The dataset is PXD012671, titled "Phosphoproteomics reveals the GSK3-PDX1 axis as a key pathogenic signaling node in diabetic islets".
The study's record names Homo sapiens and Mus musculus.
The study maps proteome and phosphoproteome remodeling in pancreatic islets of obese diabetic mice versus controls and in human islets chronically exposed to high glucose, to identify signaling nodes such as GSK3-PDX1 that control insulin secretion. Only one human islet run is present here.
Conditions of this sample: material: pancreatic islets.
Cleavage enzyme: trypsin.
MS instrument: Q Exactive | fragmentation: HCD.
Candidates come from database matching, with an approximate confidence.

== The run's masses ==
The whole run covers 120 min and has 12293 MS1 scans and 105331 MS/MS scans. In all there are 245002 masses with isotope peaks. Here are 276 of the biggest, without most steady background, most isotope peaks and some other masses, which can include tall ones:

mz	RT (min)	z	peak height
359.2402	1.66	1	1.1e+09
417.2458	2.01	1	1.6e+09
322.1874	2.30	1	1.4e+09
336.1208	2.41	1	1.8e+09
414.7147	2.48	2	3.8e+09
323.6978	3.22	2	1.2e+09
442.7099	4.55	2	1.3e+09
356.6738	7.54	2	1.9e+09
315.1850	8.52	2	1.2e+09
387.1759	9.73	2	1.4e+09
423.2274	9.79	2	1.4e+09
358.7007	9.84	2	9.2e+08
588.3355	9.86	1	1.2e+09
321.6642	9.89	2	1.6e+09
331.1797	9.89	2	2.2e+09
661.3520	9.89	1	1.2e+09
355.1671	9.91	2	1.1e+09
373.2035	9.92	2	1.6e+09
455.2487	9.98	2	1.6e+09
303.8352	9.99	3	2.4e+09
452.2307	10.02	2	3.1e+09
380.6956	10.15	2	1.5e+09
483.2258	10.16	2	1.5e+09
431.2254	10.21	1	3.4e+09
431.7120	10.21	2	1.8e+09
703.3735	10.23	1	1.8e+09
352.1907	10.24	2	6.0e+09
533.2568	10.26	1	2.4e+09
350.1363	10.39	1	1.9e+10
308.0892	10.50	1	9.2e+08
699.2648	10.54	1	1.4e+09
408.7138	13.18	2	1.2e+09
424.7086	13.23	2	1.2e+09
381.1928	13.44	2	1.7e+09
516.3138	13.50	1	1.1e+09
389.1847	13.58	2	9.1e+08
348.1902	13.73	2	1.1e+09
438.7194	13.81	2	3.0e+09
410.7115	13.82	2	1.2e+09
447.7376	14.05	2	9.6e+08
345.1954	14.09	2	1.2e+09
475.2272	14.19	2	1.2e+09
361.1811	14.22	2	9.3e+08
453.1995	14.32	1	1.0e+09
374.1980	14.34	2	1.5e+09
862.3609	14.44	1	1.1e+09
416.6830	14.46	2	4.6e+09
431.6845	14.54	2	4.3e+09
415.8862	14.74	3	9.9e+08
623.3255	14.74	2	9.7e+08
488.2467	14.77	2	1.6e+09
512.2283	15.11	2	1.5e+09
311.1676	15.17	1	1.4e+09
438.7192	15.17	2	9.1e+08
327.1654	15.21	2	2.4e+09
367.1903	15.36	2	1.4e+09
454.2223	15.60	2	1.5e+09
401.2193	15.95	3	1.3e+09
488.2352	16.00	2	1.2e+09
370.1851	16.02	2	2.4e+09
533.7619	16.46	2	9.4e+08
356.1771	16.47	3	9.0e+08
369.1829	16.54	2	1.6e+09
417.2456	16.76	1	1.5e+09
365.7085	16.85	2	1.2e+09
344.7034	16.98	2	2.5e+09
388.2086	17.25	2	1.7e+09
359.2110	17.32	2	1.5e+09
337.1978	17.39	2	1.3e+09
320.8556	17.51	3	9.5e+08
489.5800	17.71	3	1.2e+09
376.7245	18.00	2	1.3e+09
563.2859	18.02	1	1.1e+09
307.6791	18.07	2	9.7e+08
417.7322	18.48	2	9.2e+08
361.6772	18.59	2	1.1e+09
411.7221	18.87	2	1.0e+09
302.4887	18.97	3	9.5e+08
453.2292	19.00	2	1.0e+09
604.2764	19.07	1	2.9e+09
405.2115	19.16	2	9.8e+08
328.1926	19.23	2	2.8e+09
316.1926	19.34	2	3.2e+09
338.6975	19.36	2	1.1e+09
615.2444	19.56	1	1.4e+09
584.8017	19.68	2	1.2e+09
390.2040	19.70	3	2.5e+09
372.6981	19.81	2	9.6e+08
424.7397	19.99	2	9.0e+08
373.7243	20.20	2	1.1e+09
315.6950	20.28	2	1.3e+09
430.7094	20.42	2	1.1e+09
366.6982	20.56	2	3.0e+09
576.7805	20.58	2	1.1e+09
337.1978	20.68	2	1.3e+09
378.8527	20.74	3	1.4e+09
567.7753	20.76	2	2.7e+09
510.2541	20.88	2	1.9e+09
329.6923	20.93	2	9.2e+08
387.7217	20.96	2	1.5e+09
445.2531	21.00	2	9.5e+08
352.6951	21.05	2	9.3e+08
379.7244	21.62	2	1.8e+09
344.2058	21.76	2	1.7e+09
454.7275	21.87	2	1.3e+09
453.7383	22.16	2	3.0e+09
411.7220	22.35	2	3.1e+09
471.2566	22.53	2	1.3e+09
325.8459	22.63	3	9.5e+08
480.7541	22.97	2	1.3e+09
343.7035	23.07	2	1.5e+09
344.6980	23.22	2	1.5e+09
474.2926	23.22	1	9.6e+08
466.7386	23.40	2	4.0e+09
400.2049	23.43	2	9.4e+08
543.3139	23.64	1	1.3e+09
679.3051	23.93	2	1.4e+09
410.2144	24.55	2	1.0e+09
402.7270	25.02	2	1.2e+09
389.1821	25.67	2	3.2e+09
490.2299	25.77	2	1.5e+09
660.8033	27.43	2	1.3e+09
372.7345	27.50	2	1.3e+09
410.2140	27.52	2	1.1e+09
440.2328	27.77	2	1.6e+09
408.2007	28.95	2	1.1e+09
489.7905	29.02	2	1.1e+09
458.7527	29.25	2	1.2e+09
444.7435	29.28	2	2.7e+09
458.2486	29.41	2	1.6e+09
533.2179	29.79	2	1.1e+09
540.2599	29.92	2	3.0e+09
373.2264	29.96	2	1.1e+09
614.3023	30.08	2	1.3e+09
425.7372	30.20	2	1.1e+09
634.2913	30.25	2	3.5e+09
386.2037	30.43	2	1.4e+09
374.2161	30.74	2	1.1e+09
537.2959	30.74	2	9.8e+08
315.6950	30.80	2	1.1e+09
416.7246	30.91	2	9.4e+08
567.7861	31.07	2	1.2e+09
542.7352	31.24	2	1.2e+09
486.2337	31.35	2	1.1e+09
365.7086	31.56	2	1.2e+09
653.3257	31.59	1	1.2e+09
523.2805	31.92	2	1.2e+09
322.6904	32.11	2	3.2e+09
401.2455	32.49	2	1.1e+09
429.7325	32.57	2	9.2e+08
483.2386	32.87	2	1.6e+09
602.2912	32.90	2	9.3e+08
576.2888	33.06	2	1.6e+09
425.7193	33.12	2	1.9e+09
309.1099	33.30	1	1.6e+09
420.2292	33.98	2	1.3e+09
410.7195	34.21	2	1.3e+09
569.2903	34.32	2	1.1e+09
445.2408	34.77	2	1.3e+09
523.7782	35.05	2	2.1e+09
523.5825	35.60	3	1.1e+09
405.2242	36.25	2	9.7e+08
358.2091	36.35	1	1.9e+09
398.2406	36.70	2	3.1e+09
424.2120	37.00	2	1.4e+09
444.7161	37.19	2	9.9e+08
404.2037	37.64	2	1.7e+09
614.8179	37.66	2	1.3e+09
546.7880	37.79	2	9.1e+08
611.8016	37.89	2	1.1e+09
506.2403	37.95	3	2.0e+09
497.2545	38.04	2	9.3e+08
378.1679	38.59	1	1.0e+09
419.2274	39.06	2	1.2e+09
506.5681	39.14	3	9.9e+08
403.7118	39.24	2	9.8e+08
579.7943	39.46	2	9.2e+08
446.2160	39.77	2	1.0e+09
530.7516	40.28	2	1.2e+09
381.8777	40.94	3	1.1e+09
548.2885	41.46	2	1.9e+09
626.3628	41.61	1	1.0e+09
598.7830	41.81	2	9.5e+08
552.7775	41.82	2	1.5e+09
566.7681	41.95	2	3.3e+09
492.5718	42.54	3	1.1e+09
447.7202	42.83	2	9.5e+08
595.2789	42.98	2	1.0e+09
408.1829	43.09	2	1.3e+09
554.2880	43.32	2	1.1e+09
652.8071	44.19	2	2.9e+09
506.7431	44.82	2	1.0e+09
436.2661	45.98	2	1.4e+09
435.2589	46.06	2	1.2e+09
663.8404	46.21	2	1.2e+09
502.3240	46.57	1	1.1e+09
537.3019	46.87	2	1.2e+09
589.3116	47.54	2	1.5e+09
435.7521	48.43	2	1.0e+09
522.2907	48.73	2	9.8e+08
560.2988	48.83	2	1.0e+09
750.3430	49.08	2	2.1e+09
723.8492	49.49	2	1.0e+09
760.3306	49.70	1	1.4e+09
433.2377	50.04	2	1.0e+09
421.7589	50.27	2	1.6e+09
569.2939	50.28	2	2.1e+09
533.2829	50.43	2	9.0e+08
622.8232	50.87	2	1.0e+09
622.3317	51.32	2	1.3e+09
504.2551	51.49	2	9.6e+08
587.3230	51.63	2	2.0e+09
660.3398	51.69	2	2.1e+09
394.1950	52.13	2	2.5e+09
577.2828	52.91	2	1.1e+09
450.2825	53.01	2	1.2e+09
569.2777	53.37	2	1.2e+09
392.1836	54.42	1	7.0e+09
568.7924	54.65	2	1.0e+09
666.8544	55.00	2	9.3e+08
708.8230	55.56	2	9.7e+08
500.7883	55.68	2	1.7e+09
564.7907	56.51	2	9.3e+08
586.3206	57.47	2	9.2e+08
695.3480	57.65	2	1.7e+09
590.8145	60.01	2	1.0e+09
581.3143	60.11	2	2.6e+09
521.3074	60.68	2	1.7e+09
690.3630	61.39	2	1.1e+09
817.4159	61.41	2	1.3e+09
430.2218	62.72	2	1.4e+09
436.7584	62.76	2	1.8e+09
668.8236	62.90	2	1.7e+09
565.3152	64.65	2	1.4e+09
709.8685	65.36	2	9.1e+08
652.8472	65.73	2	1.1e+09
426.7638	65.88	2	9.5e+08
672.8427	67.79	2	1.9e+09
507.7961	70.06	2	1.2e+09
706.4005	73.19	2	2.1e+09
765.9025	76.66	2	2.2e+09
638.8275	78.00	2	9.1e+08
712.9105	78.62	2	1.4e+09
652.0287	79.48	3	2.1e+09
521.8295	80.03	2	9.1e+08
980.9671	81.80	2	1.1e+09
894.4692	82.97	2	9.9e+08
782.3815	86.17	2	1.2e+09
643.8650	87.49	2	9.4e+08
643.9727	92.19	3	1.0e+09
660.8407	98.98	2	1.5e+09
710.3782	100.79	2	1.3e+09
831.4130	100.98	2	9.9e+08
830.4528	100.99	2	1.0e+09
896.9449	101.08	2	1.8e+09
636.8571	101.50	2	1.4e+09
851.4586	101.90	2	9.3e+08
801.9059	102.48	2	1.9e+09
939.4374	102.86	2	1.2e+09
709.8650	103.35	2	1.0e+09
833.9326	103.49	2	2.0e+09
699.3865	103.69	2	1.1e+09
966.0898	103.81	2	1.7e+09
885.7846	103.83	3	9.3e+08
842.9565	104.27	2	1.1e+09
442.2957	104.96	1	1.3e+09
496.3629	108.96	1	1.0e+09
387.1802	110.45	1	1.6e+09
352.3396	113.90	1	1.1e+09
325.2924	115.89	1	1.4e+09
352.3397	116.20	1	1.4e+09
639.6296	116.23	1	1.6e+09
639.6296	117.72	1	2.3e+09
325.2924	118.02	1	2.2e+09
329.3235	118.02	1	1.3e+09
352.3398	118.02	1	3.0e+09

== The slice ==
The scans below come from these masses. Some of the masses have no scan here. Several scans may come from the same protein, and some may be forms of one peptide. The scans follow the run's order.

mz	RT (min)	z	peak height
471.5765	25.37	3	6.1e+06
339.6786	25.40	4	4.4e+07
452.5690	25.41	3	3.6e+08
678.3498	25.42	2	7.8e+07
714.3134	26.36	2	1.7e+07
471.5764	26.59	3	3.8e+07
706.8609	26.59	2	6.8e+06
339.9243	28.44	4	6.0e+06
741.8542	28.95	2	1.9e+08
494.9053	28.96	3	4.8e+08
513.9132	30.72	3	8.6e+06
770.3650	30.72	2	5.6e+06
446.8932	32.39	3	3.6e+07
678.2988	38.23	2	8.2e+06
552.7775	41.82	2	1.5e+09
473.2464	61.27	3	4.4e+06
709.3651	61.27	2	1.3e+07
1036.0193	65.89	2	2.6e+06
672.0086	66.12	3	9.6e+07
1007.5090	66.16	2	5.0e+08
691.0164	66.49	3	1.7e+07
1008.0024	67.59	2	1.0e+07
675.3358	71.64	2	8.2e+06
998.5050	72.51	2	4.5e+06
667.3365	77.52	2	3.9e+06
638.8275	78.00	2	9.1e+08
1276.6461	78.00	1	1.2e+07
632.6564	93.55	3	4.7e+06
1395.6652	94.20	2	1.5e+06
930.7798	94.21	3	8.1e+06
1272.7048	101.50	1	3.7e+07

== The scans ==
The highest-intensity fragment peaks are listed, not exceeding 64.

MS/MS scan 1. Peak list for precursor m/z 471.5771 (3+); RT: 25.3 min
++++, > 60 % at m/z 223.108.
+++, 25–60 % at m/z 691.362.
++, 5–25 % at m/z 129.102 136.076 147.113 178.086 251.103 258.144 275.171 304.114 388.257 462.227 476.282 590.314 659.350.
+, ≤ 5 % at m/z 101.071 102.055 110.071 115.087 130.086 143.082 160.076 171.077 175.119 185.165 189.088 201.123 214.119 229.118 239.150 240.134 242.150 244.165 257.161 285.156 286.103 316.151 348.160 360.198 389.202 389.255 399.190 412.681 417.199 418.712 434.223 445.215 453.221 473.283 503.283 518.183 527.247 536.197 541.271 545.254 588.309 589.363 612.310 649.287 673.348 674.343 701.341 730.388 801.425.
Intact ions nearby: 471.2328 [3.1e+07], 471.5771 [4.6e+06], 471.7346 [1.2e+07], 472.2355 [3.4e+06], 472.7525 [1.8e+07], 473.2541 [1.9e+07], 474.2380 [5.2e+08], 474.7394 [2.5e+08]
Best match: KNH(cam)EEEISTLR
Estimated probability: 0.30
Interpreted peaks:
m/z 102.06: imm(E)
m/z 110.07: imm(H)
m/z 175.12: y1
m/z 348.16: b5 2+
m/z 389.26: y3
m/z 412.68: b6 2+
m/z 476.28: y4
m/z 589.36: y5

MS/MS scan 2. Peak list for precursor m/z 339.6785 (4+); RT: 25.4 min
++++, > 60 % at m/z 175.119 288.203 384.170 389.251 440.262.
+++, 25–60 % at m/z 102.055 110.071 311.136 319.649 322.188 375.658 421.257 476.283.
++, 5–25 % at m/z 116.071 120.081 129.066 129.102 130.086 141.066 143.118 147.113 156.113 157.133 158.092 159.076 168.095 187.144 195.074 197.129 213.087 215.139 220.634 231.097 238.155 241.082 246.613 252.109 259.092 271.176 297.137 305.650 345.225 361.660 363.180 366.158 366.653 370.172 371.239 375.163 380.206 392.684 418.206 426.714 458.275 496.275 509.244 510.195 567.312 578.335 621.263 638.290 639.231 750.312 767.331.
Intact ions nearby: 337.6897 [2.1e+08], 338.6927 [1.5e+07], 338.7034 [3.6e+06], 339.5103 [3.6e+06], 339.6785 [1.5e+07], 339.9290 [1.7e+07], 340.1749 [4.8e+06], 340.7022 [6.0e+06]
Best match: KNHEEEISTLR
Estimated probability: 0.99
Interpreted peaks:
m/z 102.06: imm(E)
m/z 110.07: imm(H)
m/z 158.09: y1-NH3
m/z 175.12: y1
m/z 187.14: TL-CO internal
m/z 197.13: TL-H2O internal
m/z 215.14: TL internal
m/z 231.10: EE-CO internal
m/z 241.08: EE-H2O internal
m/z 246.61: b4-NH3 2+
m/z 252.11: NH internal
m/z 259.09: EE internal
m/z 271.18: y2-NH3
m/z 288.20: y2
m/z 311.14: b5-NH3 2+
m/z 319.65: b5 2+
m/z 363.18: b3-NH3
m/z 371.24: y3-H2O
m/z 375.16: b6-H2O 2+
m/z 375.66: b6-NH3 2+
m/z 380.21: b3
m/z 384.17: b6 2+
m/z 389.25: y3
m/z 458.28: y4-H2O
m/z 476.28: y4
m/z 509.24: b4
m/z 510.20: NHEE internal
m/z 621.26: b5-NH3
m/z 638.29: b5
m/z 750.31: b6-NH3
m/z 767.33: b6

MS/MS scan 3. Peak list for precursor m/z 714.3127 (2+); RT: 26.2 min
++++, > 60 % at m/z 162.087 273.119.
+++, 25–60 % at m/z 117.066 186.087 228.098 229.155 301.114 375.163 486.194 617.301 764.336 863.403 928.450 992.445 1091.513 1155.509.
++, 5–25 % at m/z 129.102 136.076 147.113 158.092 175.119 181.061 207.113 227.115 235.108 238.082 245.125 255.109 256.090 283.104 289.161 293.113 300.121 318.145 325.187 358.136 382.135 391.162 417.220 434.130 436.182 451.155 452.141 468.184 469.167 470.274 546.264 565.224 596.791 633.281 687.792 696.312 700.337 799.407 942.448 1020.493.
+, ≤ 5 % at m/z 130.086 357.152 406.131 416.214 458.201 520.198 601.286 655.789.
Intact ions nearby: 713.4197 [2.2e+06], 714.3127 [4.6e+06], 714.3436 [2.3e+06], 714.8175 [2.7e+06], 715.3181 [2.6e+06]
Best match: (cam)-SQYEVM(ox)AEQNR
Estimated probability: 0.70
Interpreted peaks:
m/z 117.07: a1
m/z 136.08: imm(Y)
m/z 158.09: y1-NH3
m/z 175.12: y1
m/z 245.13: a2
m/z 255.11: b2-H2O
m/z 256.09: b2-NH3
m/z 273.12: b2
m/z 289.16: y2
m/z 417.22: y3
m/z 436.18: b3
m/z 546.26: y4
m/z 565.22: b4
m/z 617.30: y5
m/z 633.28: y10-H2O 2+
m/z 700.34: y6-CH4SO
m/z 764.34: y6
m/z 799.41: y7-CH4SO
m/z 863.40: y7
m/z 928.45: y8-CH4SO
m/z 992.45: y8
m/z 1091.51: y9-CH4SO
m/z 1155.51: y9

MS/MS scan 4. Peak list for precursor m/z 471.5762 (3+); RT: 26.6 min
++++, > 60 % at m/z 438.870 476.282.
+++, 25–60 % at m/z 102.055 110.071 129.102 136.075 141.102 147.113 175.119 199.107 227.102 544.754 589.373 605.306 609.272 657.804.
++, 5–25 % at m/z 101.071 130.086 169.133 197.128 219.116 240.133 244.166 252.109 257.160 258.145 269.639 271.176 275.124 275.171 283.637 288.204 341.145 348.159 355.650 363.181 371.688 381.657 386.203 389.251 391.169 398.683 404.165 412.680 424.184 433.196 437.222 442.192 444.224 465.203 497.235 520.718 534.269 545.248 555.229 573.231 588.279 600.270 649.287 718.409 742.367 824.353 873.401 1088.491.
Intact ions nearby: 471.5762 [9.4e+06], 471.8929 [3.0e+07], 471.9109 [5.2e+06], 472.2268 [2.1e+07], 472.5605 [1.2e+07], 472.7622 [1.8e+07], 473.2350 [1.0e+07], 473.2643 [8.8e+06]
Compared with scan 2, the neutral mass is about 57.02 Da heavier. Recurring here: scan 2's y1, y2, y3 and y4. Shifted by that mass, divided by the ion's charge: that scan's b3 to 437.22, b5 2+ to 348.16, b6 to 824.35, b6 2+ to 412.68.
Best match: KNH(cam)EEEISTLR
Estimated probability: 0.65
Not ruled out: (cam)-KNHEEEISTLR, 0.05
Too few site-determining ions to place the modification firmly.
Interpreted peaks, taking the likeliest candidate:
m/z 102.06: imm(E)
m/z 110.07: imm(H)
m/z 175.12: y1
m/z 219.12: b3 2+
m/z 271.18: y2-NH3
m/z 275.12: b4-NH3 2+
m/z 283.64: b4 2+
m/z 288.20: y2
m/z 348.16: b5 2+
m/z 389.25: y3
m/z 404.17: b6-NH3 2+
m/z 412.68: b6 2+
m/z 437.22: b3
m/z 476.28: y4
m/z 589.37: y5
m/z 718.41: y6
m/z 824.35: b6

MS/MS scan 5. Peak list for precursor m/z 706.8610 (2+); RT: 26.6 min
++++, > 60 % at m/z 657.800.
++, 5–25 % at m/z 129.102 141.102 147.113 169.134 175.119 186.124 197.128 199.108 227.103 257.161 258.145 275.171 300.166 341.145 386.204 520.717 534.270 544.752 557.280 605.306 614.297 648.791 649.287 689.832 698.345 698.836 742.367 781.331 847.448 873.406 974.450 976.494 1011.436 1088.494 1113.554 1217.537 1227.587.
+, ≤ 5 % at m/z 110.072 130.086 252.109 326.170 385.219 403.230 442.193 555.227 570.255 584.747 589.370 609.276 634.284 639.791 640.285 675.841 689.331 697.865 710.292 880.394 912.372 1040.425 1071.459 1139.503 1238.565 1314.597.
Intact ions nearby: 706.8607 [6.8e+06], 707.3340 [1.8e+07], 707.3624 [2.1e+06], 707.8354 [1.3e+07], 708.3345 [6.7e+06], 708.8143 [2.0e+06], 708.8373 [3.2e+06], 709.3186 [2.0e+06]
Best match: (cam)-KNHEEEISTLR
Estimated probability: 0.70
Not ruled out: K(cam)NHEEEISTLR, 0.20
Too few site-determining ions to place the modification firmly.
Interpreted peaks, taking the likeliest candidate:
m/z 110.07: imm(H)
m/z 175.12: y1
m/z 186.12: b1
m/z 300.17: b2
m/z 557.28: y9 2+
m/z 589.37: y5
m/z 614.30: y10 2+
m/z 698.35: precursor-NH3 2+
m/z 847.45: y7
m/z 976.49: y8
m/z 1113.55: y9
m/z 1227.59: y10

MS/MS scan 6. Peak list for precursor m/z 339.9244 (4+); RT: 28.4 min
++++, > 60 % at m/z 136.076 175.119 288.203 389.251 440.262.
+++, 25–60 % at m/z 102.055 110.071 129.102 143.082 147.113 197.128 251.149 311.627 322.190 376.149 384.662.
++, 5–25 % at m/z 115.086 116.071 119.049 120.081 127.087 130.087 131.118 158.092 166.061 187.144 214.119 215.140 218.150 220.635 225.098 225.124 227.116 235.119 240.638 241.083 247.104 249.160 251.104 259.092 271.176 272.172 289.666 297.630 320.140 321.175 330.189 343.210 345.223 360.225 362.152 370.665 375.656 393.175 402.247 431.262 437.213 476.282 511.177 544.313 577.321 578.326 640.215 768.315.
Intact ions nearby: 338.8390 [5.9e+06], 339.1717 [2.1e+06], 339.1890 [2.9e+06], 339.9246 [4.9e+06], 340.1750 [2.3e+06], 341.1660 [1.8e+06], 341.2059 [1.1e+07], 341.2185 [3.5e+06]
Compared with scan 2, this peptide measures about 0.98 Da heavier. Shared peaks include scan 2's y1, y2, y3 and y4. Shifted by that mass, divided by the ion's charge: scan 2's b5 2+ to 320.14, b6 to 768.32, b6 2+ to 384.66.
Best match: KN(deam)HEEEISTLR
Estimated probability: 0.95
Interpreted peaks:
m/z 102.06: imm(E)
m/z 110.07: imm(H)
m/z 158.09: y1-NH3
m/z 175.12: y1
m/z 247.10: b4-NH3 2+
m/z 271.18: y2-NH3
m/z 288.20: y2
m/z 311.63: b5-NH3 2+
m/z 320.14: b5 2+
m/z 375.66: b6-H2O 2+
m/z 376.15: b6-NH3 2+
m/z 384.66: b6 2+
m/z 389.25: y3
m/z 476.28: y4
m/z 511.18: N(deam)HEE internal
m/z 768.32: b6

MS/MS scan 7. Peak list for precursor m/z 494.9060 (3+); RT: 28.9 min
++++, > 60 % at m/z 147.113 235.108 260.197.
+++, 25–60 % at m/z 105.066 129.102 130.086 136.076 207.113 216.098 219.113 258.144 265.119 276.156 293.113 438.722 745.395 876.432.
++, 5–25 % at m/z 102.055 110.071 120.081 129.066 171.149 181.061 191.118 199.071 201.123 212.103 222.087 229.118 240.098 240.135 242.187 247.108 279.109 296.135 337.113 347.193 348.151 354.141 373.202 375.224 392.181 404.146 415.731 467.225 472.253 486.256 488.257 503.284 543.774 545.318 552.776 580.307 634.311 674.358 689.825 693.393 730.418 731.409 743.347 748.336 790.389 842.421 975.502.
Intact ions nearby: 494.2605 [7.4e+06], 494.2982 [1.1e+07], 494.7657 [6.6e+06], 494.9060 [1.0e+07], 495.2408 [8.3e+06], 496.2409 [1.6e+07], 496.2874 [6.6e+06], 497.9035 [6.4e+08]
Best match: SQYEVMAEQNRK
Estimated probability: 0.99
Interpreted peaks:
m/z 102.06: imm(E)
m/z 129.10: y1-H2O
m/z 130.09: y1-NH3
m/z 136.08: imm(Y)
m/z 147.11: y1
m/z 199.07: b2-NH3
m/z 216.10: b2
m/z 373.20: y6 2+
m/z 392.18: YEV internal
m/z 438.72: y7 2+
m/z 488.26: y8 2+
m/z 543.77: y9-H2O 2+
m/z 545.32: y4
m/z 552.78: y9 2+
m/z 634.31: y10 2+
m/z 674.36: y5
m/z 689.83: y11-NH3 2+
m/z 745.40: y6
m/z 876.43: y7
m/z 975.50: y8

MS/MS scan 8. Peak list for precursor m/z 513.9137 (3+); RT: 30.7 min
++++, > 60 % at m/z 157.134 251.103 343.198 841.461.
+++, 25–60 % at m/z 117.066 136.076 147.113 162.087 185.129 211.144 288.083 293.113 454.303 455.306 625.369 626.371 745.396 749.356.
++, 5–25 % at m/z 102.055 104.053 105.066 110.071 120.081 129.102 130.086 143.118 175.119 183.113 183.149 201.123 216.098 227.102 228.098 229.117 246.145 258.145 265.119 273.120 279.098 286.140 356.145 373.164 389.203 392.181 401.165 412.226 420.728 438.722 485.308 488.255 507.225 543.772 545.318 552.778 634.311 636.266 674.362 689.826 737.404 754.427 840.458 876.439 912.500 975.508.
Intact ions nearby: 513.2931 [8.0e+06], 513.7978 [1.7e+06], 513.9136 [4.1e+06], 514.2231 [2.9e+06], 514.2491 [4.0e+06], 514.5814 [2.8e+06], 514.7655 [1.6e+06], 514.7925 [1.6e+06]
Relative to scan 7, the neutral mass is about 57.02 Da heavier. The peaks in common include scan 7's y5, y6, y7, y7 2+, y8, y8 2+, y9 2+ and y10 2+. Shifted by that mass: that scan's b2 to 273.12.
Best match: (cam)-SQYEVMAEQNRK
Estimated probability: 0.60
Interpreted peaks:
m/z 102.06: imm(E)
m/z 104.05: imm(M)
m/z 117.07: a1
m/z 129.10: y1-H2O
m/z 130.09: y1-NH3
m/z 136.08: imm(Y)
m/z 147.11: y1
m/z 273.12: b2
m/z 392.18: YEV internal
m/z 438.72: y7 2+
m/z 488.26: y8 2+
m/z 543.77: y9-H2O 2+
m/z 545.32: y4
m/z 552.78: y9 2+
m/z 634.31: y10 2+
m/z 674.36: y5
m/z 689.83: y11-NH3 2+
m/z 745.40: y6
m/z 876.44: y7
m/z 975.51: y8

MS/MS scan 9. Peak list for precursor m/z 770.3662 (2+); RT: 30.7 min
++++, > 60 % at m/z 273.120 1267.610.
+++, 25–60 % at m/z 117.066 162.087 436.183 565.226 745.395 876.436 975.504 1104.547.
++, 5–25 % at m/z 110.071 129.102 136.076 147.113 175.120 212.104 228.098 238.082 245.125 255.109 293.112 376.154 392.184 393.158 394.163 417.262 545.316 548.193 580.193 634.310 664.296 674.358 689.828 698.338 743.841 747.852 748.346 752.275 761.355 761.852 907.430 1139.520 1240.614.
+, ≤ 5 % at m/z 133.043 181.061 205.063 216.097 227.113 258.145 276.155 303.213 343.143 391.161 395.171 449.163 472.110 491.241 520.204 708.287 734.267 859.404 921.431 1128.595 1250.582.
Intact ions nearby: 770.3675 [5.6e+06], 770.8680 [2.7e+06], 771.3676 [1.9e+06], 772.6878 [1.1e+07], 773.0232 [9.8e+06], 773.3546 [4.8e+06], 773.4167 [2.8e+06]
Compared with scan 7, the neutral mass is about 57.02 Da heavier. Recurring here: that scan's y1, y4, y5, y6, y7, y8 and y10 2+. Moved by the same mass: scan 7's b2 to 273.12.
Best match: (cam)-SQYEVMAEQNRK
Estimated probability: 0.90
Interpreted peaks:
m/z 117.07: a1
m/z 129.10: y1-H2O
m/z 136.08: imm(Y)
m/z 147.11: y1
m/z 245.13: a2
m/z 255.11: b2-H2O
m/z 273.12: b2
m/z 293.11: YE internal
m/z 303.21: y2
m/z 392.18: YEV internal
m/z 417.26: y3
m/z 436.18: b3
m/z 545.32: y4
m/z 548.19: b4-NH3
m/z 565.23: b4
m/z 634.31: y10 2+
m/z 664.30: b5
m/z 674.36: y5
m/z 689.83: y11-NH3 2+
m/z 698.34: y11 2+
m/z 745.40: y6
m/z 761.36: precursor-H2O 2+
m/z 761.85: precursor-NH3 2+
m/z 859.40: y7-NH3
m/z 876.44: y7
m/z 975.50: y8
m/z 1104.55: y9
m/z 1250.58: y10-NH3
m/z 1267.61: y10

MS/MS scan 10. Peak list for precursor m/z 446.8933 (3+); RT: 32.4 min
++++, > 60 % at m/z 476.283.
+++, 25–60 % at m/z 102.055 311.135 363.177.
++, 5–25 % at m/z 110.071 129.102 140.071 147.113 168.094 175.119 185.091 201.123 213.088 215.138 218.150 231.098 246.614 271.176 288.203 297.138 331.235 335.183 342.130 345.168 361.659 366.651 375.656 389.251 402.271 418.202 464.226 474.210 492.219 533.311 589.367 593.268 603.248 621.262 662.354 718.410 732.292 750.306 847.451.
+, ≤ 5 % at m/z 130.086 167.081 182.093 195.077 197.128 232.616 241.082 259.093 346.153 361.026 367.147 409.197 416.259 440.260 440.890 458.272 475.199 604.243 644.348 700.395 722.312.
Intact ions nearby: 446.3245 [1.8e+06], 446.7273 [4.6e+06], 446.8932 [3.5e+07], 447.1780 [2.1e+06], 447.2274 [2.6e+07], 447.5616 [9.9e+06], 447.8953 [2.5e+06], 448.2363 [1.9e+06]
Best match: KN(-nh3)HEEEISTLR
Estimated probability: 0.50
Interpreted peaks:
m/z 102.06: imm(E)
m/z 110.07: imm(H)
m/z 175.12: y1
m/z 182.09: b3 2+
m/z 197.13: TL-H2O internal
m/z 201.12: IS internal
m/z 215.14: TL internal
m/z 231.10: EE-CO internal
m/z 241.08: EE-H2O internal
m/z 246.61: b4 2+
m/z 259.09: EE internal
m/z 271.18: y2-NH3
m/z 288.20: y2
m/z 311.14: b5 2+
m/z 335.18: a3
m/z 345.17: b3-H2O
m/z 346.15: b3-NH3
m/z 363.18: b3
m/z 366.65: b6-H2O 2+
m/z 367.15: b6-NH3 2+
m/z 375.66: b6 2+
m/z 389.25: y3
m/z 440.89: precursor-H2O 3+
m/z 458.27: y4-H2O
m/z 464.23: a4
m/z 474.21: b4-H2O
m/z 475.20: b4-NH3
m/z 476.28: y4
m/z 492.22: b4
m/z 589.37: y5
m/z 593.27: a5
m/z 603.25: b5-H2O
m/z 604.24: b5-NH3
m/z 621.26: b5
m/z 700.40: y6-H2O
m/z 718.41: y6
m/z 722.31: a6
m/z 732.29: b6-H2O
m/z 750.31: b6
m/z 847.45: y7

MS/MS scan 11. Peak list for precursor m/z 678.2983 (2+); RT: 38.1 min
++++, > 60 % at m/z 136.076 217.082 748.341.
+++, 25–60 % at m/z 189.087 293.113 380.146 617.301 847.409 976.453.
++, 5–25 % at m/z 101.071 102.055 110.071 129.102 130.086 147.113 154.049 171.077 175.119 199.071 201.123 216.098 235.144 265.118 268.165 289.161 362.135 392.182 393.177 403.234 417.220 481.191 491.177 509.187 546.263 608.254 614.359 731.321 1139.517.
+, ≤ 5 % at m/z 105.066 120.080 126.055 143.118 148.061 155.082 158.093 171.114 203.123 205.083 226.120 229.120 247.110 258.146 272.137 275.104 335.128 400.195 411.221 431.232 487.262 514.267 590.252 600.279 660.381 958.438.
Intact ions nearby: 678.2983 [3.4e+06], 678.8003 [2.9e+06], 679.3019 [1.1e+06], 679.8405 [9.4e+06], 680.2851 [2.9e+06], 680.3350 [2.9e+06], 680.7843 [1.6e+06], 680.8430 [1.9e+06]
Best match: SQ(deam)YEVMAEQNR
Estimated probability: 0.99
Interpreted peaks:
m/z 101.07: imm(Q)
m/z 102.06: imm(E)
m/z 136.08: imm(Y)
m/z 158.09: y1-NH3
m/z 175.12: y1
m/z 189.09: a2
m/z 199.07: b2-H2O
m/z 201.12: EV-CO internal
m/z 217.08: b2
m/z 229.12: EV internal
m/z 265.12: Q(deam)Y-CO internal
m/z 272.14: y2-NH3
m/z 289.16: y2
m/z 293.11: Q(deam)Y internal
m/z 362.14: b3-H2O
m/z 380.15: b3
m/z 392.18: YEV internal
m/z 400.20: y3-NH3
m/z 417.22: y3
m/z 481.19: a4
m/z 491.18: b4-H2O
m/z 509.19: b4
m/z 546.26: y4
m/z 590.25: b5-H2O
m/z 600.28: y5-NH3
m/z 608.25: b5
m/z 617.30: y5
m/z 731.32: y6-NH3
m/z 748.34: y6
m/z 847.41: y7
m/z 958.44: y8-H2O
m/z 976.45: y8
m/z 1139.52: y9

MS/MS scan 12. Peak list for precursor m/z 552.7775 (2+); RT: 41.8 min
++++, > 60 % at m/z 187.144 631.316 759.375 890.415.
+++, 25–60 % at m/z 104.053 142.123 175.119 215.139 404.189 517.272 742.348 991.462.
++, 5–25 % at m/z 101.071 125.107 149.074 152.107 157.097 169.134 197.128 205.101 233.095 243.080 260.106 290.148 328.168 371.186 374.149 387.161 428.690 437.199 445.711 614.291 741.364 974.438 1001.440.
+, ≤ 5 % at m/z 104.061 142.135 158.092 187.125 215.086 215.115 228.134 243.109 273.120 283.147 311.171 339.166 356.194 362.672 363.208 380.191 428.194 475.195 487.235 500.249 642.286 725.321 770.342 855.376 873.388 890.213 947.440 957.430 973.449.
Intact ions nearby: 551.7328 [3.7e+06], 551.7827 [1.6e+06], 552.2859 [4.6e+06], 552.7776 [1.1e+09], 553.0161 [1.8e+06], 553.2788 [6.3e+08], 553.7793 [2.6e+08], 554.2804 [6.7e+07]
Best match: ITMQNLNDR
Estimated probability: 0.50
Not ruled out: LTMQNLNDR, 0.50
These differ only by I and L, which have the same mass.
Interpreted peaks, taking the likeliest candidate:
m/z 101.07: imm(Q)
m/z 104.05: imm(M)
m/z 158.09: y1-NH3
m/z 175.12: y1
m/z 187.14: a2
m/z 197.13: b2-H2O
m/z 205.10: TM-CO internal
m/z 215.09: TM-H2O internal
m/z 215.12: QN-CO internal
m/z 215.14: b2
m/z 228.13: NL internal
m/z 233.10: TM internal
m/z 243.11: QN internal
m/z 260.11: MQ internal
m/z 273.12: y2-NH3
m/z 290.15: y2
m/z 328.17: b3-H2O
m/z 356.19: QNL internal
m/z 371.19: y6-H2O 2+
m/z 374.15: MQN internal
m/z 380.19: y6 2+
m/z 387.16: y3-NH3
m/z 404.19: y3
m/z 437.20: y7-NH3 2+
m/z 445.71: y7 2+
m/z 475.20: TMQN internal
m/z 487.24: y8-H2O 2+
m/z 500.25: y4-NH3
m/z 517.27: y4
m/z 614.29: y5-NH3
m/z 631.32: y5
m/z 741.36: y6-H2O
m/z 742.35: y6-NH3
m/z 759.38: y6
m/z 873.39: y7-NH3
m/z 890.42: y7
m/z 973.45: y8-H2O
m/z 974.44: y8-NH3
m/z 991.46: y8

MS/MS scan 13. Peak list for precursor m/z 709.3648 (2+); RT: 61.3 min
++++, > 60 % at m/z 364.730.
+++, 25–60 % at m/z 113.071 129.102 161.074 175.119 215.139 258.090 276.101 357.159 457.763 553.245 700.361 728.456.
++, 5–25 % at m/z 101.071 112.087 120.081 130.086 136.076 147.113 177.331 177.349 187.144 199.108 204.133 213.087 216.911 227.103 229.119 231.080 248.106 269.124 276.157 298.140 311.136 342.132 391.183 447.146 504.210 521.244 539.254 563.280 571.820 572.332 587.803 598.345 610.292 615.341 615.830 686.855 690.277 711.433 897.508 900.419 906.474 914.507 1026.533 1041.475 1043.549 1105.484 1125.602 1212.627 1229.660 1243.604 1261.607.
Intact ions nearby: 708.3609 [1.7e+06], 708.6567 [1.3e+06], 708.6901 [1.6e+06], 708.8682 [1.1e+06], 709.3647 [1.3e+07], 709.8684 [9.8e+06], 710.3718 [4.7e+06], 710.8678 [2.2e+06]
Best match: (cam)-MSVEADINGLRR
Estimated probability: 0.85
Interpreted peaks:
m/z 112.09: imm(R-NH3)
m/z 161.07: a1
m/z 175.12: y1
m/z 229.12: VE internal
m/z 248.11: a2
m/z 258.09: b2-H2O
m/z 276.10: b2
m/z 357.16: b3-H2O
m/z 364.73: y6 2+
m/z 457.76: y8 2+
m/z 504.21: b4
m/z 571.82: y10 2+
m/z 598.35: y5-NH3
m/z 615.34: y11 2+
m/z 690.28: b6
m/z 700.36: precursor-H2O 2+
m/z 711.43: y6-NH3
m/z 728.46: y6
m/z 897.51: y8-NH3
m/z 914.51: y8
m/z 1026.53: y9-NH3
m/z 1043.55: y9
m/z 1125.60: y10-NH3
m/z 1212.63: y11-NH3
m/z 1229.66: y11
m/z 1243.60: b11

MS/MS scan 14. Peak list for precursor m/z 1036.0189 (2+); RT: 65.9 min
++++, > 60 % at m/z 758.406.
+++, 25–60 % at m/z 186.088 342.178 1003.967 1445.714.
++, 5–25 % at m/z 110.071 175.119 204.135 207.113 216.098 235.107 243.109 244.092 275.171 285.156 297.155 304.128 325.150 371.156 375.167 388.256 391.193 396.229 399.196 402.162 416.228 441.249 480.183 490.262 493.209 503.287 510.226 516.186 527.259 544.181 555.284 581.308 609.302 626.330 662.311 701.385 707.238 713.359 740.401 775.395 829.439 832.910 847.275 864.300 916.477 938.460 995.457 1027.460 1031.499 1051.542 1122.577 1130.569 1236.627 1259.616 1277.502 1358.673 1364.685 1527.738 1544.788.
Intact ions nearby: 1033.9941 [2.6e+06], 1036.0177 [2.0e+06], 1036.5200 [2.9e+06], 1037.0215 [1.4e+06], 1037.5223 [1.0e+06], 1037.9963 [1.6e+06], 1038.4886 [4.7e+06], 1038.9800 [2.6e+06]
Best match: no confident match

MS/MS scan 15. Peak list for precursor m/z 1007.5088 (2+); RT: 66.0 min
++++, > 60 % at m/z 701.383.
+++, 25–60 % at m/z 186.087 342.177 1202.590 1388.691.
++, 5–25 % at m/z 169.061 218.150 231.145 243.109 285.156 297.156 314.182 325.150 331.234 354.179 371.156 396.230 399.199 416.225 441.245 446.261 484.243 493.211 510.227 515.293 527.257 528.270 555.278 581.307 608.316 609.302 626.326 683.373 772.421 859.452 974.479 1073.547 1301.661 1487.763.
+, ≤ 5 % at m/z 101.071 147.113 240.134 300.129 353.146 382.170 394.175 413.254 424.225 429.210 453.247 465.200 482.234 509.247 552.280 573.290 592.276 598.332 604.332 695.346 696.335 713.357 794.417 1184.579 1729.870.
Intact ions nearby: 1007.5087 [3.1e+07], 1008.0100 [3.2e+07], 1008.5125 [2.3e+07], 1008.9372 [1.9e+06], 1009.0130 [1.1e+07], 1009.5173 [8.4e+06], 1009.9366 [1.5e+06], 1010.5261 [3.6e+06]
Best match: GQVGGQVSVEVDSAPGTDLAK
Estimated probability: 0.99
Interpreted peaks:
m/z 101.07: imm(Q)
m/z 147.11: y1
m/z 169.06: b2-NH3
m/z 186.09: b2
m/z 218.15: y2
m/z 243.11: GGQ internal
m/z 285.16: b3
m/z 314.18: a4
m/z 325.15: b4-NH3
m/z 331.23: y3
m/z 342.18: b4
m/z 371.16: DSAP internal
m/z 382.17: b5-NH3
m/z 399.20: b5
m/z 446.26: y4
m/z 484.24: PGTDL internal
m/z 509.25: b6-H2O
m/z 510.23: b6-NH3
m/z 527.26: b6
m/z 528.27: y11-H2O 2+
m/z 555.28: PGTDLA internal
m/z 598.33: a7
m/z 604.33: y6
m/z 608.32: b7-H2O
m/z 609.30: b7-NH3
m/z 626.33: b7
m/z 683.37: y7-H2O
m/z 695.35: b8-H2O
m/z 696.34: b8-NH3
m/z 701.38: y7
m/z 713.36: b8
m/z 772.42: y8
m/z 794.42: b9-H2O
m/z 859.45: y9
m/z 974.48: y10
m/z 1073.55: y11
m/z 1184.58: y12-H2O
m/z 1202.59: y12
m/z 1301.66: y13
m/z 1388.69: y14
m/z 1487.76: y15
m/z 1729.87: y18

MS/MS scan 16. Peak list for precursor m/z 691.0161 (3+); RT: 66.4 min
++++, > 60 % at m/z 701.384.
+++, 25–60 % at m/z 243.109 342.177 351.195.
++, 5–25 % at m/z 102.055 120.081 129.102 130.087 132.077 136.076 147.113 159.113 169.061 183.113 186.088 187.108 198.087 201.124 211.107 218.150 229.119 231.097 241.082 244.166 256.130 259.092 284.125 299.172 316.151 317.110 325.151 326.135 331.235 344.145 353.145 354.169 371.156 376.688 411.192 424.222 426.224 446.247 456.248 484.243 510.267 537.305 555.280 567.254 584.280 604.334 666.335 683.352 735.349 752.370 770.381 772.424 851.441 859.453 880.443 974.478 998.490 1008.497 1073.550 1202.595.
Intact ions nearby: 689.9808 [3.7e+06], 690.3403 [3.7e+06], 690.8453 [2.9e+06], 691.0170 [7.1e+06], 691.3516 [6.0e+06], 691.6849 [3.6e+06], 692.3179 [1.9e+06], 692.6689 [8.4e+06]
Against scan 15, the neutral mass is about 57.02 Da heavier. The peaks in common include that scan's y3, y6, y7, y8, y9, y10, y11 and y12. Moved by the same mass: that scan's b2 to 243.11, b3 to 342.18, b6 to 584.28, b7 to 683.35, b8 to 770.38.
Best match: (cam)-GQVGGQVSVEVDSAPGTDLAK
Estimated probability: 0.60
Interpreted peaks:
m/z 102.06: imm(E)
m/z 129.10: y1-H2O
m/z 130.09: y1-NH3
m/z 147.11: y1
m/z 159.11: VS-CO internal
m/z 186.09: GQ internal
m/z 187.11: VS internal
m/z 201.12: y2-NH3
m/z 211.11: VE-H2O internal
m/z 218.15: y2
m/z 229.12: VE internal
m/z 243.11: b2
m/z 256.13: SAP internal
m/z 316.15: SVE internal
m/z 325.15: b3-NH3
m/z 326.14: EVD-H2O internal
m/z 331.24: y3
m/z 342.18: b3
m/z 344.15: EVD internal
m/z 351.20: y7 2+
m/z 371.16: DSAP internal
m/z 484.24: PGTDL internal
m/z 555.28: PGTDLA internal
m/z 567.25: b6-NH3
m/z 584.28: b6
m/z 604.33: y6
m/z 683.35: b7
m/z 701.38: y7
m/z 752.37: b8-H2O
m/z 770.38: b8
m/z 772.42: y8
m/z 851.44: b9-H2O
m/z 859.45: y9
m/z 974.48: y10
m/z 998.49: b10
m/z 1073.55: y11
m/z 1202.60: y12

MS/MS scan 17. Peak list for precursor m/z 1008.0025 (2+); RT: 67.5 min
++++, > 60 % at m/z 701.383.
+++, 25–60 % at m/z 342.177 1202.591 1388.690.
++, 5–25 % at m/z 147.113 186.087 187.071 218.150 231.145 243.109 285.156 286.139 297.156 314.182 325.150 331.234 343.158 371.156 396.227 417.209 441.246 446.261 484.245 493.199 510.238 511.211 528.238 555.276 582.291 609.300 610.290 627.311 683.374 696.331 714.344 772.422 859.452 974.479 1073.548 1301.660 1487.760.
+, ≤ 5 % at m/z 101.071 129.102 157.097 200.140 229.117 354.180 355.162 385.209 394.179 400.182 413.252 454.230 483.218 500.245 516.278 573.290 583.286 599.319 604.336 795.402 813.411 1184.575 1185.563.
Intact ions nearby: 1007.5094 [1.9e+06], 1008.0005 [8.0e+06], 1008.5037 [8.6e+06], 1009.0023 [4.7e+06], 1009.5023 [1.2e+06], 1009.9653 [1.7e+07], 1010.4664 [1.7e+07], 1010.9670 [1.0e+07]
Compared with scan 15, this peptide measures about 0.99 Da heavier. The peaks in common include scan 15's y8, y9, y10, y11, y12, y13, y14 and y15. Shifted by that mass: scan 15's b2 to 187.07, b3 to 286.14, b4 to 343.16, b5 to 400.18, b6 to 528.24.
Best match: GQ(deam)VGGQVSVEVDSAPGTDLAK
Estimated probability: 0.95
Interpreted peaks:
m/z 101.07: imm(Q)
m/z 129.10: y1-H2O
m/z 147.11: y1
m/z 157.10: VG internal
m/z 186.09: GQ internal
m/z 187.07: b2
m/z 200.14: y2-H2O
m/z 218.15: y2
m/z 229.12: Q(deam)V internal
m/z 243.11: GGQ internal
m/z 285.16: GQV internal
m/z 286.14: b3
m/z 325.15: b4-H2O
m/z 331.23: y3
m/z 342.18: VGGQ internal
m/z 343.16: b4
m/z 371.16: DSAP internal
m/z 400.18: b5
m/z 446.26: y4
m/z 500.25: a6
m/z 511.21: b6-NH3
m/z 528.24: b6
m/z 555.28: PGTDLA internal
m/z 599.32: a7
m/z 604.34: y6
m/z 609.30: b7-H2O
m/z 610.29: b7-NH3
m/z 627.31: b7
m/z 683.37: y7-H2O
m/z 696.33: b8-H2O
m/z 701.38: y7
m/z 714.34: b8
m/z 772.42: y8
m/z 795.40: b9-H2O
m/z 813.41: b9
m/z 859.45: y9
m/z 974.48: y10
m/z 1073.55: y11
m/z 1184.58: y12-H2O
m/z 1185.56: y12-NH3
m/z 1202.59: y12
m/z 1301.66: y13
m/z 1388.69: y14
m/z 1487.76: y15

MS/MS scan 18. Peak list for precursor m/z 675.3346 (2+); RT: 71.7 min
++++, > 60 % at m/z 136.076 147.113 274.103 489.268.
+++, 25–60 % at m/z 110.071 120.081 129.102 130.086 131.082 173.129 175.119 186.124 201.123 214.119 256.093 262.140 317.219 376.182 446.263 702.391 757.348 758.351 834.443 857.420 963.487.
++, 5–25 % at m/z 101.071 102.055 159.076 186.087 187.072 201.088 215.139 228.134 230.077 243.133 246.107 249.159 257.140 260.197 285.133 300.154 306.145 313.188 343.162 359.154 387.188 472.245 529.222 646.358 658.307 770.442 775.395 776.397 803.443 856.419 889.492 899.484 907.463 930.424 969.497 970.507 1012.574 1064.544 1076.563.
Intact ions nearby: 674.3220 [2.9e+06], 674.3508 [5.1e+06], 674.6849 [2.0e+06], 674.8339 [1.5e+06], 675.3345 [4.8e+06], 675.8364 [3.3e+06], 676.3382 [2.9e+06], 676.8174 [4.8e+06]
Best match: (cam)-TDLEM(ox)QIEGLK
Estimated probability: 0.85
Interpreted peaks:
m/z 101.07: imm(Q)
m/z 102.06: imm(E)
m/z 129.10: y1-H2O
m/z 130.09: y1-NH3
m/z 131.08: a1
m/z 147.11: y1
m/z 159.08: b1
m/z 246.11: a2
m/z 256.09: b2-H2O
m/z 260.20: y2
m/z 274.10: b2
m/z 300.15: IEG internal
m/z 317.22: y3
m/z 387.19: b3
m/z 446.26: y4
m/z 770.44: y7-CH4SO
m/z 834.44: y7
m/z 899.48: y8-CH4SO
m/z 963.49: y8
m/z 1012.57: y9-CH4SO
m/z 1076.56: y9

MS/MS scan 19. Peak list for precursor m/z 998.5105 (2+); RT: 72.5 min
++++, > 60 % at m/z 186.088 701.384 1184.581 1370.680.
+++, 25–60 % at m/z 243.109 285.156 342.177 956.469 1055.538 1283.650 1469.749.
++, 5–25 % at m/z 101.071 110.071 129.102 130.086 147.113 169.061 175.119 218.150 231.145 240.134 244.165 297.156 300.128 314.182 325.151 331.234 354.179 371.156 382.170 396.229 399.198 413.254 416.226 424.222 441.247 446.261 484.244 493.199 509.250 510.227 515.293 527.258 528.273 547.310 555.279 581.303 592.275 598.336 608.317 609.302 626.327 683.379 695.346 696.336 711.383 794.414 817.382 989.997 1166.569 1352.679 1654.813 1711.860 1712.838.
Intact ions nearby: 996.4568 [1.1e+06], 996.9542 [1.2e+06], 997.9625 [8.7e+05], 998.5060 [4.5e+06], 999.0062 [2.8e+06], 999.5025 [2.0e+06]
Against scan 15, the neutral mass is about 18.00 Da lighter. Recurring here: that scan's b5, b6, b7, y1, y2, y3, y4 and y7. Moved by the same mass: that scan's y10 to 956.47, y11 to 1055.54, y12 to 1184.58, y13 to 1283.65, y14 to 1370.68.
Best match: GQVGGQVSVEVD(-h2o)SAPGTDLAK
Estimated probability: 0.70
Not ruled out: GQVGGQVSVEVDS(-h2o)APGTDLAK, 0.20
Too few site-determining ions to place the modification firmly.
Interpreted peaks, taking the likeliest candidate:
m/z 101.07: imm(Q)
m/z 129.10: y1-H2O
m/z 130.09: y1-NH3
m/z 147.11: y1
m/z 169.06: b2-NH3
m/z 186.09: b2
m/z 218.15: y2
m/z 243.11: GGQ internal
m/z 285.16: b3
m/z 314.18: a4
m/z 325.15: b4-NH3
m/z 331.23: y3
m/z 342.18: b4
m/z 371.16: PGTD internal
m/z 382.17: b5-NH3
m/z 399.20: b5
m/z 446.26: y4
m/z 484.24: PGTDL internal
m/z 509.25: b6-H2O
m/z 510.23: b6-NH3
m/z 527.26: b6
m/z 528.27: y11 2+
m/z 547.31: y5
m/z 555.28: PGTDLA internal
m/z 608.32: b7-H2O
m/z 609.30: b7-NH3
m/z 626.33: b7
m/z 683.38: y7-H2O
m/z 695.35: b8-H2O
m/z 696.34: b8-NH3
m/z 701.38: y7
m/z 794.41: b9-H2O
m/z 956.47: y10
m/z 990.00: precursor-NH3 2+
m/z 1055.54: y11
m/z 1166.57: y12-H2O
m/z 1184.58: y12
m/z 1283.65: y13
m/z 1352.68: y14-H2O
m/z 1370.68: y14
m/z 1469.75: y15
m/z 1711.86: y18

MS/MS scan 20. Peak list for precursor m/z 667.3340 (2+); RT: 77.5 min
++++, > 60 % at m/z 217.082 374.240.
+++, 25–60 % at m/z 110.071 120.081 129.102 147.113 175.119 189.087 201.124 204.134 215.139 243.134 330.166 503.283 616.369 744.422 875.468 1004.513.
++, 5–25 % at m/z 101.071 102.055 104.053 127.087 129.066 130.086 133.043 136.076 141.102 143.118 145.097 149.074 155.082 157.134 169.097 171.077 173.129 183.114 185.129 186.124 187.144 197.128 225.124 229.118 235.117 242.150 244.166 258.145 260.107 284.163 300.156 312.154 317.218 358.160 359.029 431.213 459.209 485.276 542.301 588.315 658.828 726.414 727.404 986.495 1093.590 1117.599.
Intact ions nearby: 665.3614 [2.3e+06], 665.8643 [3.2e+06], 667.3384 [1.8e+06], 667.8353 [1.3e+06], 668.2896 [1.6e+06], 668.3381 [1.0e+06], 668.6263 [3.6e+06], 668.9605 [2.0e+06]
Best match: none found

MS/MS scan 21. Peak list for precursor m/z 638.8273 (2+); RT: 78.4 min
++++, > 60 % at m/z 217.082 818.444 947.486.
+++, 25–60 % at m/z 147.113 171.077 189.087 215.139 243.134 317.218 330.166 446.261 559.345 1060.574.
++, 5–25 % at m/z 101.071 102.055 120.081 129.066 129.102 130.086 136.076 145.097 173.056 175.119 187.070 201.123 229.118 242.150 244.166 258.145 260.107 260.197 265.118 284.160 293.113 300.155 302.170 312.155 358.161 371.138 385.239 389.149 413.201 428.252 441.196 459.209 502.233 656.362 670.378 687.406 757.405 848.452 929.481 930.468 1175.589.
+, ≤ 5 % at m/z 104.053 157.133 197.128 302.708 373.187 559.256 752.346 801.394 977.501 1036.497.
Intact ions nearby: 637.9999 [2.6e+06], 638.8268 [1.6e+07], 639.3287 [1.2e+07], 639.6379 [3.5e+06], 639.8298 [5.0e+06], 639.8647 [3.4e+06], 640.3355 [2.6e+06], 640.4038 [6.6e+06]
Compared with scan 18, the neutral mass is about 73.01 Da lighter. Recurring here: scan 18's y1, y2, y3 and y4.
Best match: TDLEMQIEGLK
Estimated probability: 0.99
Interpreted peaks:
m/z 101.07: imm(Q)
m/z 102.06: imm(E)
m/z 104.05: imm(M)
m/z 129.10: y1-H2O
m/z 130.09: y1-NH3
m/z 147.11: y1
m/z 187.07: EG internal
m/z 189.09: a2
m/z 201.12: DL-CO internal
m/z 215.14: LE-CO internal
m/z 217.08: b2
m/z 229.12: DL internal
m/z 242.15: QI internal
m/z 243.13: LE internal
m/z 260.11: MQ internal
m/z 260.20: y2
m/z 300.16: IEG internal
m/z 302.17: a3
m/z 312.16: b3-H2O
m/z 317.22: y3
m/z 330.17: b3
m/z 358.16: DLE internal
m/z 371.14: EMQ-H2O internal
m/z 389.15: EMQ internal
m/z 428.25: y4-H2O
m/z 441.20: b4-H2O
m/z 446.26: y4
m/z 459.21: b4
m/z 502.23: LEMQ internal
m/z 559.35: y5
m/z 670.38: y6-NH3
m/z 687.41: y6
m/z 818.44: y7
m/z 929.48: y8-H2O
m/z 930.47: y8-NH3
m/z 947.49: y8
m/z 1060.57: y9
m/z 1175.59: y10

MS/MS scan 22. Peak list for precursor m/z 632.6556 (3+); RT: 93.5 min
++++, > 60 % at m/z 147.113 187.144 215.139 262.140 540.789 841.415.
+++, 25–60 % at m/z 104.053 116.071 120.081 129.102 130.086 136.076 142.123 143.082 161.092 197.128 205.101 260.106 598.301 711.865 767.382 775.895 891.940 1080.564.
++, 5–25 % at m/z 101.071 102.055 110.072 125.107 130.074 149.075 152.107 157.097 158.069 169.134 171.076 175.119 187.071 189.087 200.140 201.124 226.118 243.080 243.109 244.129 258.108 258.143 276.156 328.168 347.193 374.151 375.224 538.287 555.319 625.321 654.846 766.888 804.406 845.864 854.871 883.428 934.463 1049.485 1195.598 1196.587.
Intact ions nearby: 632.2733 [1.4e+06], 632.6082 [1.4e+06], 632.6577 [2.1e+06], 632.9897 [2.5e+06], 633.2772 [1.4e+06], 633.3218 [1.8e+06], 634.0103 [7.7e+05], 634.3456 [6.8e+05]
Best match: LTMQNLN(deam)DRLASYLDK
Estimated probability: 0.75
Not ruled out: ITMQNLN(deam)DRLASYLDK, 0.25
These differ only by I and L, which have the same mass.
Interpreted peaks, taking the likeliest candidate:
m/z 101.07: imm(Q)
m/z 104.05: imm(M)
m/z 129.10: y1-H2O
m/z 130.09: y1-NH3
m/z 136.08: imm(Y)
m/z 147.11: y1
m/z 187.14: a2
m/z 197.13: b2-H2O
m/z 215.14: b2
m/z 243.11: QN internal
m/z 244.13: y2-H2O
m/z 260.11: MQ internal
m/z 262.14: y2
m/z 328.17: b3-H2O
m/z 374.15: MQN internal
m/z 375.22: y3
m/z 538.29: y4
m/z 540.79: y9 2+
m/z 598.30: y10 2+
m/z 625.32: y5
m/z 654.85: y11 2+
m/z 711.87: y12 2+
m/z 766.89: y13-H2O 2+
m/z 767.38: y13-NH3 2+
m/z 775.90: y13 2+
m/z 841.42: y14 2+
m/z 883.43: y15-NH3 2+
m/z 891.94: y15 2+
m/z 1080.56: y9
m/z 1195.60: y10

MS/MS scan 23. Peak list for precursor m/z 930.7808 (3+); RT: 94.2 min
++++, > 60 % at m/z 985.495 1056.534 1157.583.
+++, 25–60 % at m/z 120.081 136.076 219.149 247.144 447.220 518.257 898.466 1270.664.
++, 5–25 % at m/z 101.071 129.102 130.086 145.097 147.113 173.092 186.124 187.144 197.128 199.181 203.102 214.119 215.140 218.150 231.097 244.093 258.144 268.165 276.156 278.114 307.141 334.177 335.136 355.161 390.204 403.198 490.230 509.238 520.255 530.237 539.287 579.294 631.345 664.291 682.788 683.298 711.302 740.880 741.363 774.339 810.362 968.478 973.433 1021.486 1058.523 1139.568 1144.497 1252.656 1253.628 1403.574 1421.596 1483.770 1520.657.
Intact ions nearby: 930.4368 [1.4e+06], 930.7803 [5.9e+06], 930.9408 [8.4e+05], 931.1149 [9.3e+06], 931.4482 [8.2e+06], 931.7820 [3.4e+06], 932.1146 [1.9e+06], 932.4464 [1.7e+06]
Best match: FVSSSSSGAYGGGYGGVLTASD(-h2o)GLLAGNEK
Estimated probability: 0.85
Interpreted peaks:
m/z 120.08: imm(F)
m/z 129.10: y1-H2O
m/z 130.09: y1-NH3
m/z 136.08: imm(Y)
m/z 145.10: TA-CO internal
m/z 147.11: y1
m/z 173.09: TA internal
m/z 187.14: LT-CO internal
m/z 197.13: LT-H2O internal
m/z 214.12: GGV internal
m/z 215.14: LT internal
m/z 219.15: a2
m/z 244.09: NE internal
m/z 247.14: b2
m/z 258.14: y2-H2O
m/z 276.16: y2
m/z 278.11: YGG internal
m/z 334.18: b3
m/z 335.14: YGGG internal
m/z 355.16: SD(-h2o)GL internal
m/z 403.20: b4-H2O
m/z 447.22: y4
m/z 490.23: b5-H2O
m/z 518.26: y5
m/z 520.26: y11-NH3 2+
m/z 579.29: y12 2+
m/z 631.35: y6
m/z 664.29: b7-H2O
m/z 810.36: b9
m/z 898.47: y9
m/z 968.48: y10-NH3
m/z 973.43: b10
m/z 985.50: y10
m/z 1056.53: y11
m/z 1139.57: y12-H2O
m/z 1144.50: b13
m/z 1157.58: y12
m/z 1252.66: y13-H2O
m/z 1253.63: y13-NH3
m/z 1270.66: y13
m/z 1403.57: b16-H2O
m/z 1421.60: b16
m/z 1483.77: y16
m/z 1520.66: b17

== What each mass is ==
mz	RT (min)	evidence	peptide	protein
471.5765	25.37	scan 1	KNH(cam)EEEISTLR (only a guess)	KRT19 (or a close relative), if the peptide is right
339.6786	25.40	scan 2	KNHEEEISTLR	KRT19 (or a close relative)
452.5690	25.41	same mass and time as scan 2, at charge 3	KNHEEEISTLR	KRT19 (or a close relative)
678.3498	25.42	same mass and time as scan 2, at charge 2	KNHEEEISTLR	KRT19 (or a close relative)
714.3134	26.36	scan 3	(cam)-SQYEVM(ox)AEQNR (uncertain)	KRT19 (or a close relative), if the peptide is right
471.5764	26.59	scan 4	KNH(cam)EEEISTLR (uncertain)	KRT19 (or a close relative), if the peptide is right
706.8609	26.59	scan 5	(cam)-KNHEEEISTLR (site uncertain)	KRT19 (or a close relative)
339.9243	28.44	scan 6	KN(deam)HEEEISTLR	KRT19 (or a close relative)
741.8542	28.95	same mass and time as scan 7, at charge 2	SQYEVMAEQNRK	KRT19 (or a close relative)
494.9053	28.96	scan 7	SQYEVMAEQNRK	KRT19 (or a close relative)
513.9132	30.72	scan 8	(cam)-SQYEVMAEQNRK (uncertain)	KRT19 (or a close relative), if the peptide is right
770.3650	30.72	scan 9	(cam)-SQYEVMAEQNRK	KRT19 (or a close relative)
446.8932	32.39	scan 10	KN(-nh3)HEEEISTLR (only a guess)	KRT19 (or a close relative), if the peptide is right
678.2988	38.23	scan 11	SQ(deam)YEVMAEQNR	KRT19 (or a close relative)
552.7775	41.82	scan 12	ITMQNLNDR (I or L uncertain)	KRT19 (or a close relative)
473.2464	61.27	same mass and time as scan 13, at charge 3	(cam)-MSVEADINGLRR	KRT19 (or a close relative)
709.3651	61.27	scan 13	(cam)-MSVEADINGLRR	KRT19 (or a close relative)
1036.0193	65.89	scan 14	no label	-
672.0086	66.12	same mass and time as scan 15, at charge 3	GQVGGQVSVEVDSAPGTDLAK	KRT19 (or a close relative)
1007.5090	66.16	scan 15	GQVGGQVSVEVDSAPGTDLAK	KRT19 (or a close relative)
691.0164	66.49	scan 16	(cam)-GQVGGQVSVEVDSAPGTDLAK (uncertain)	KRT19 (or a close relative), if the peptide is right
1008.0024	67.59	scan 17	GQ(deam)VGGQVSVEVDSAPGTDLAK	KRT19 (or a close relative)
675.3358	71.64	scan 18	(cam)-TDLEM(ox)QIEGLK	KRT19 (or a close relative)
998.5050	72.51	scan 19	GQVGGQVSVEVD(-h2o)SAPGTDLAK (site uncertain)	KRT19 (or a close relative)
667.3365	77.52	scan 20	no label	-
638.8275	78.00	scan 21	TDLEMQIEGLK	KRT19 (or a close relative)
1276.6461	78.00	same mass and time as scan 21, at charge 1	TDLEMQIEGLK	KRT19 (or a close relative)
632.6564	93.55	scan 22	LTMQNLN(deam)DRLASYLDK (I or L uncertain)	KRT19 (or a close relative)
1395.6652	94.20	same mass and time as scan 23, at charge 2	FVSSSSSGAYGGGYGGVLTASD(-h2o)GLLAGNEK	KRT19 (or a close relative)
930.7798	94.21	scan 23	FVSSSSSGAYGGGYGGVLTASD(-h2o)GLLAGNEK	KRT19 (or a close relative)
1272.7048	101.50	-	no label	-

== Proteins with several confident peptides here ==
- Scans 2, 5, 6, 7, 9, 11, 12, 13, 15, 17, 18, 19, 21, 22 and 23: 9 peptides of Keratin, type I cytoskeletal 19 (KRT19, P08727). These scans cover residues 52-97, 177-188, 198-208, 216-247 and 254-265 of its 400 residues. 4 of the peptides could also come from a close relative. Scans 1, 3, 4, 8, 10 and 16 may belong here too.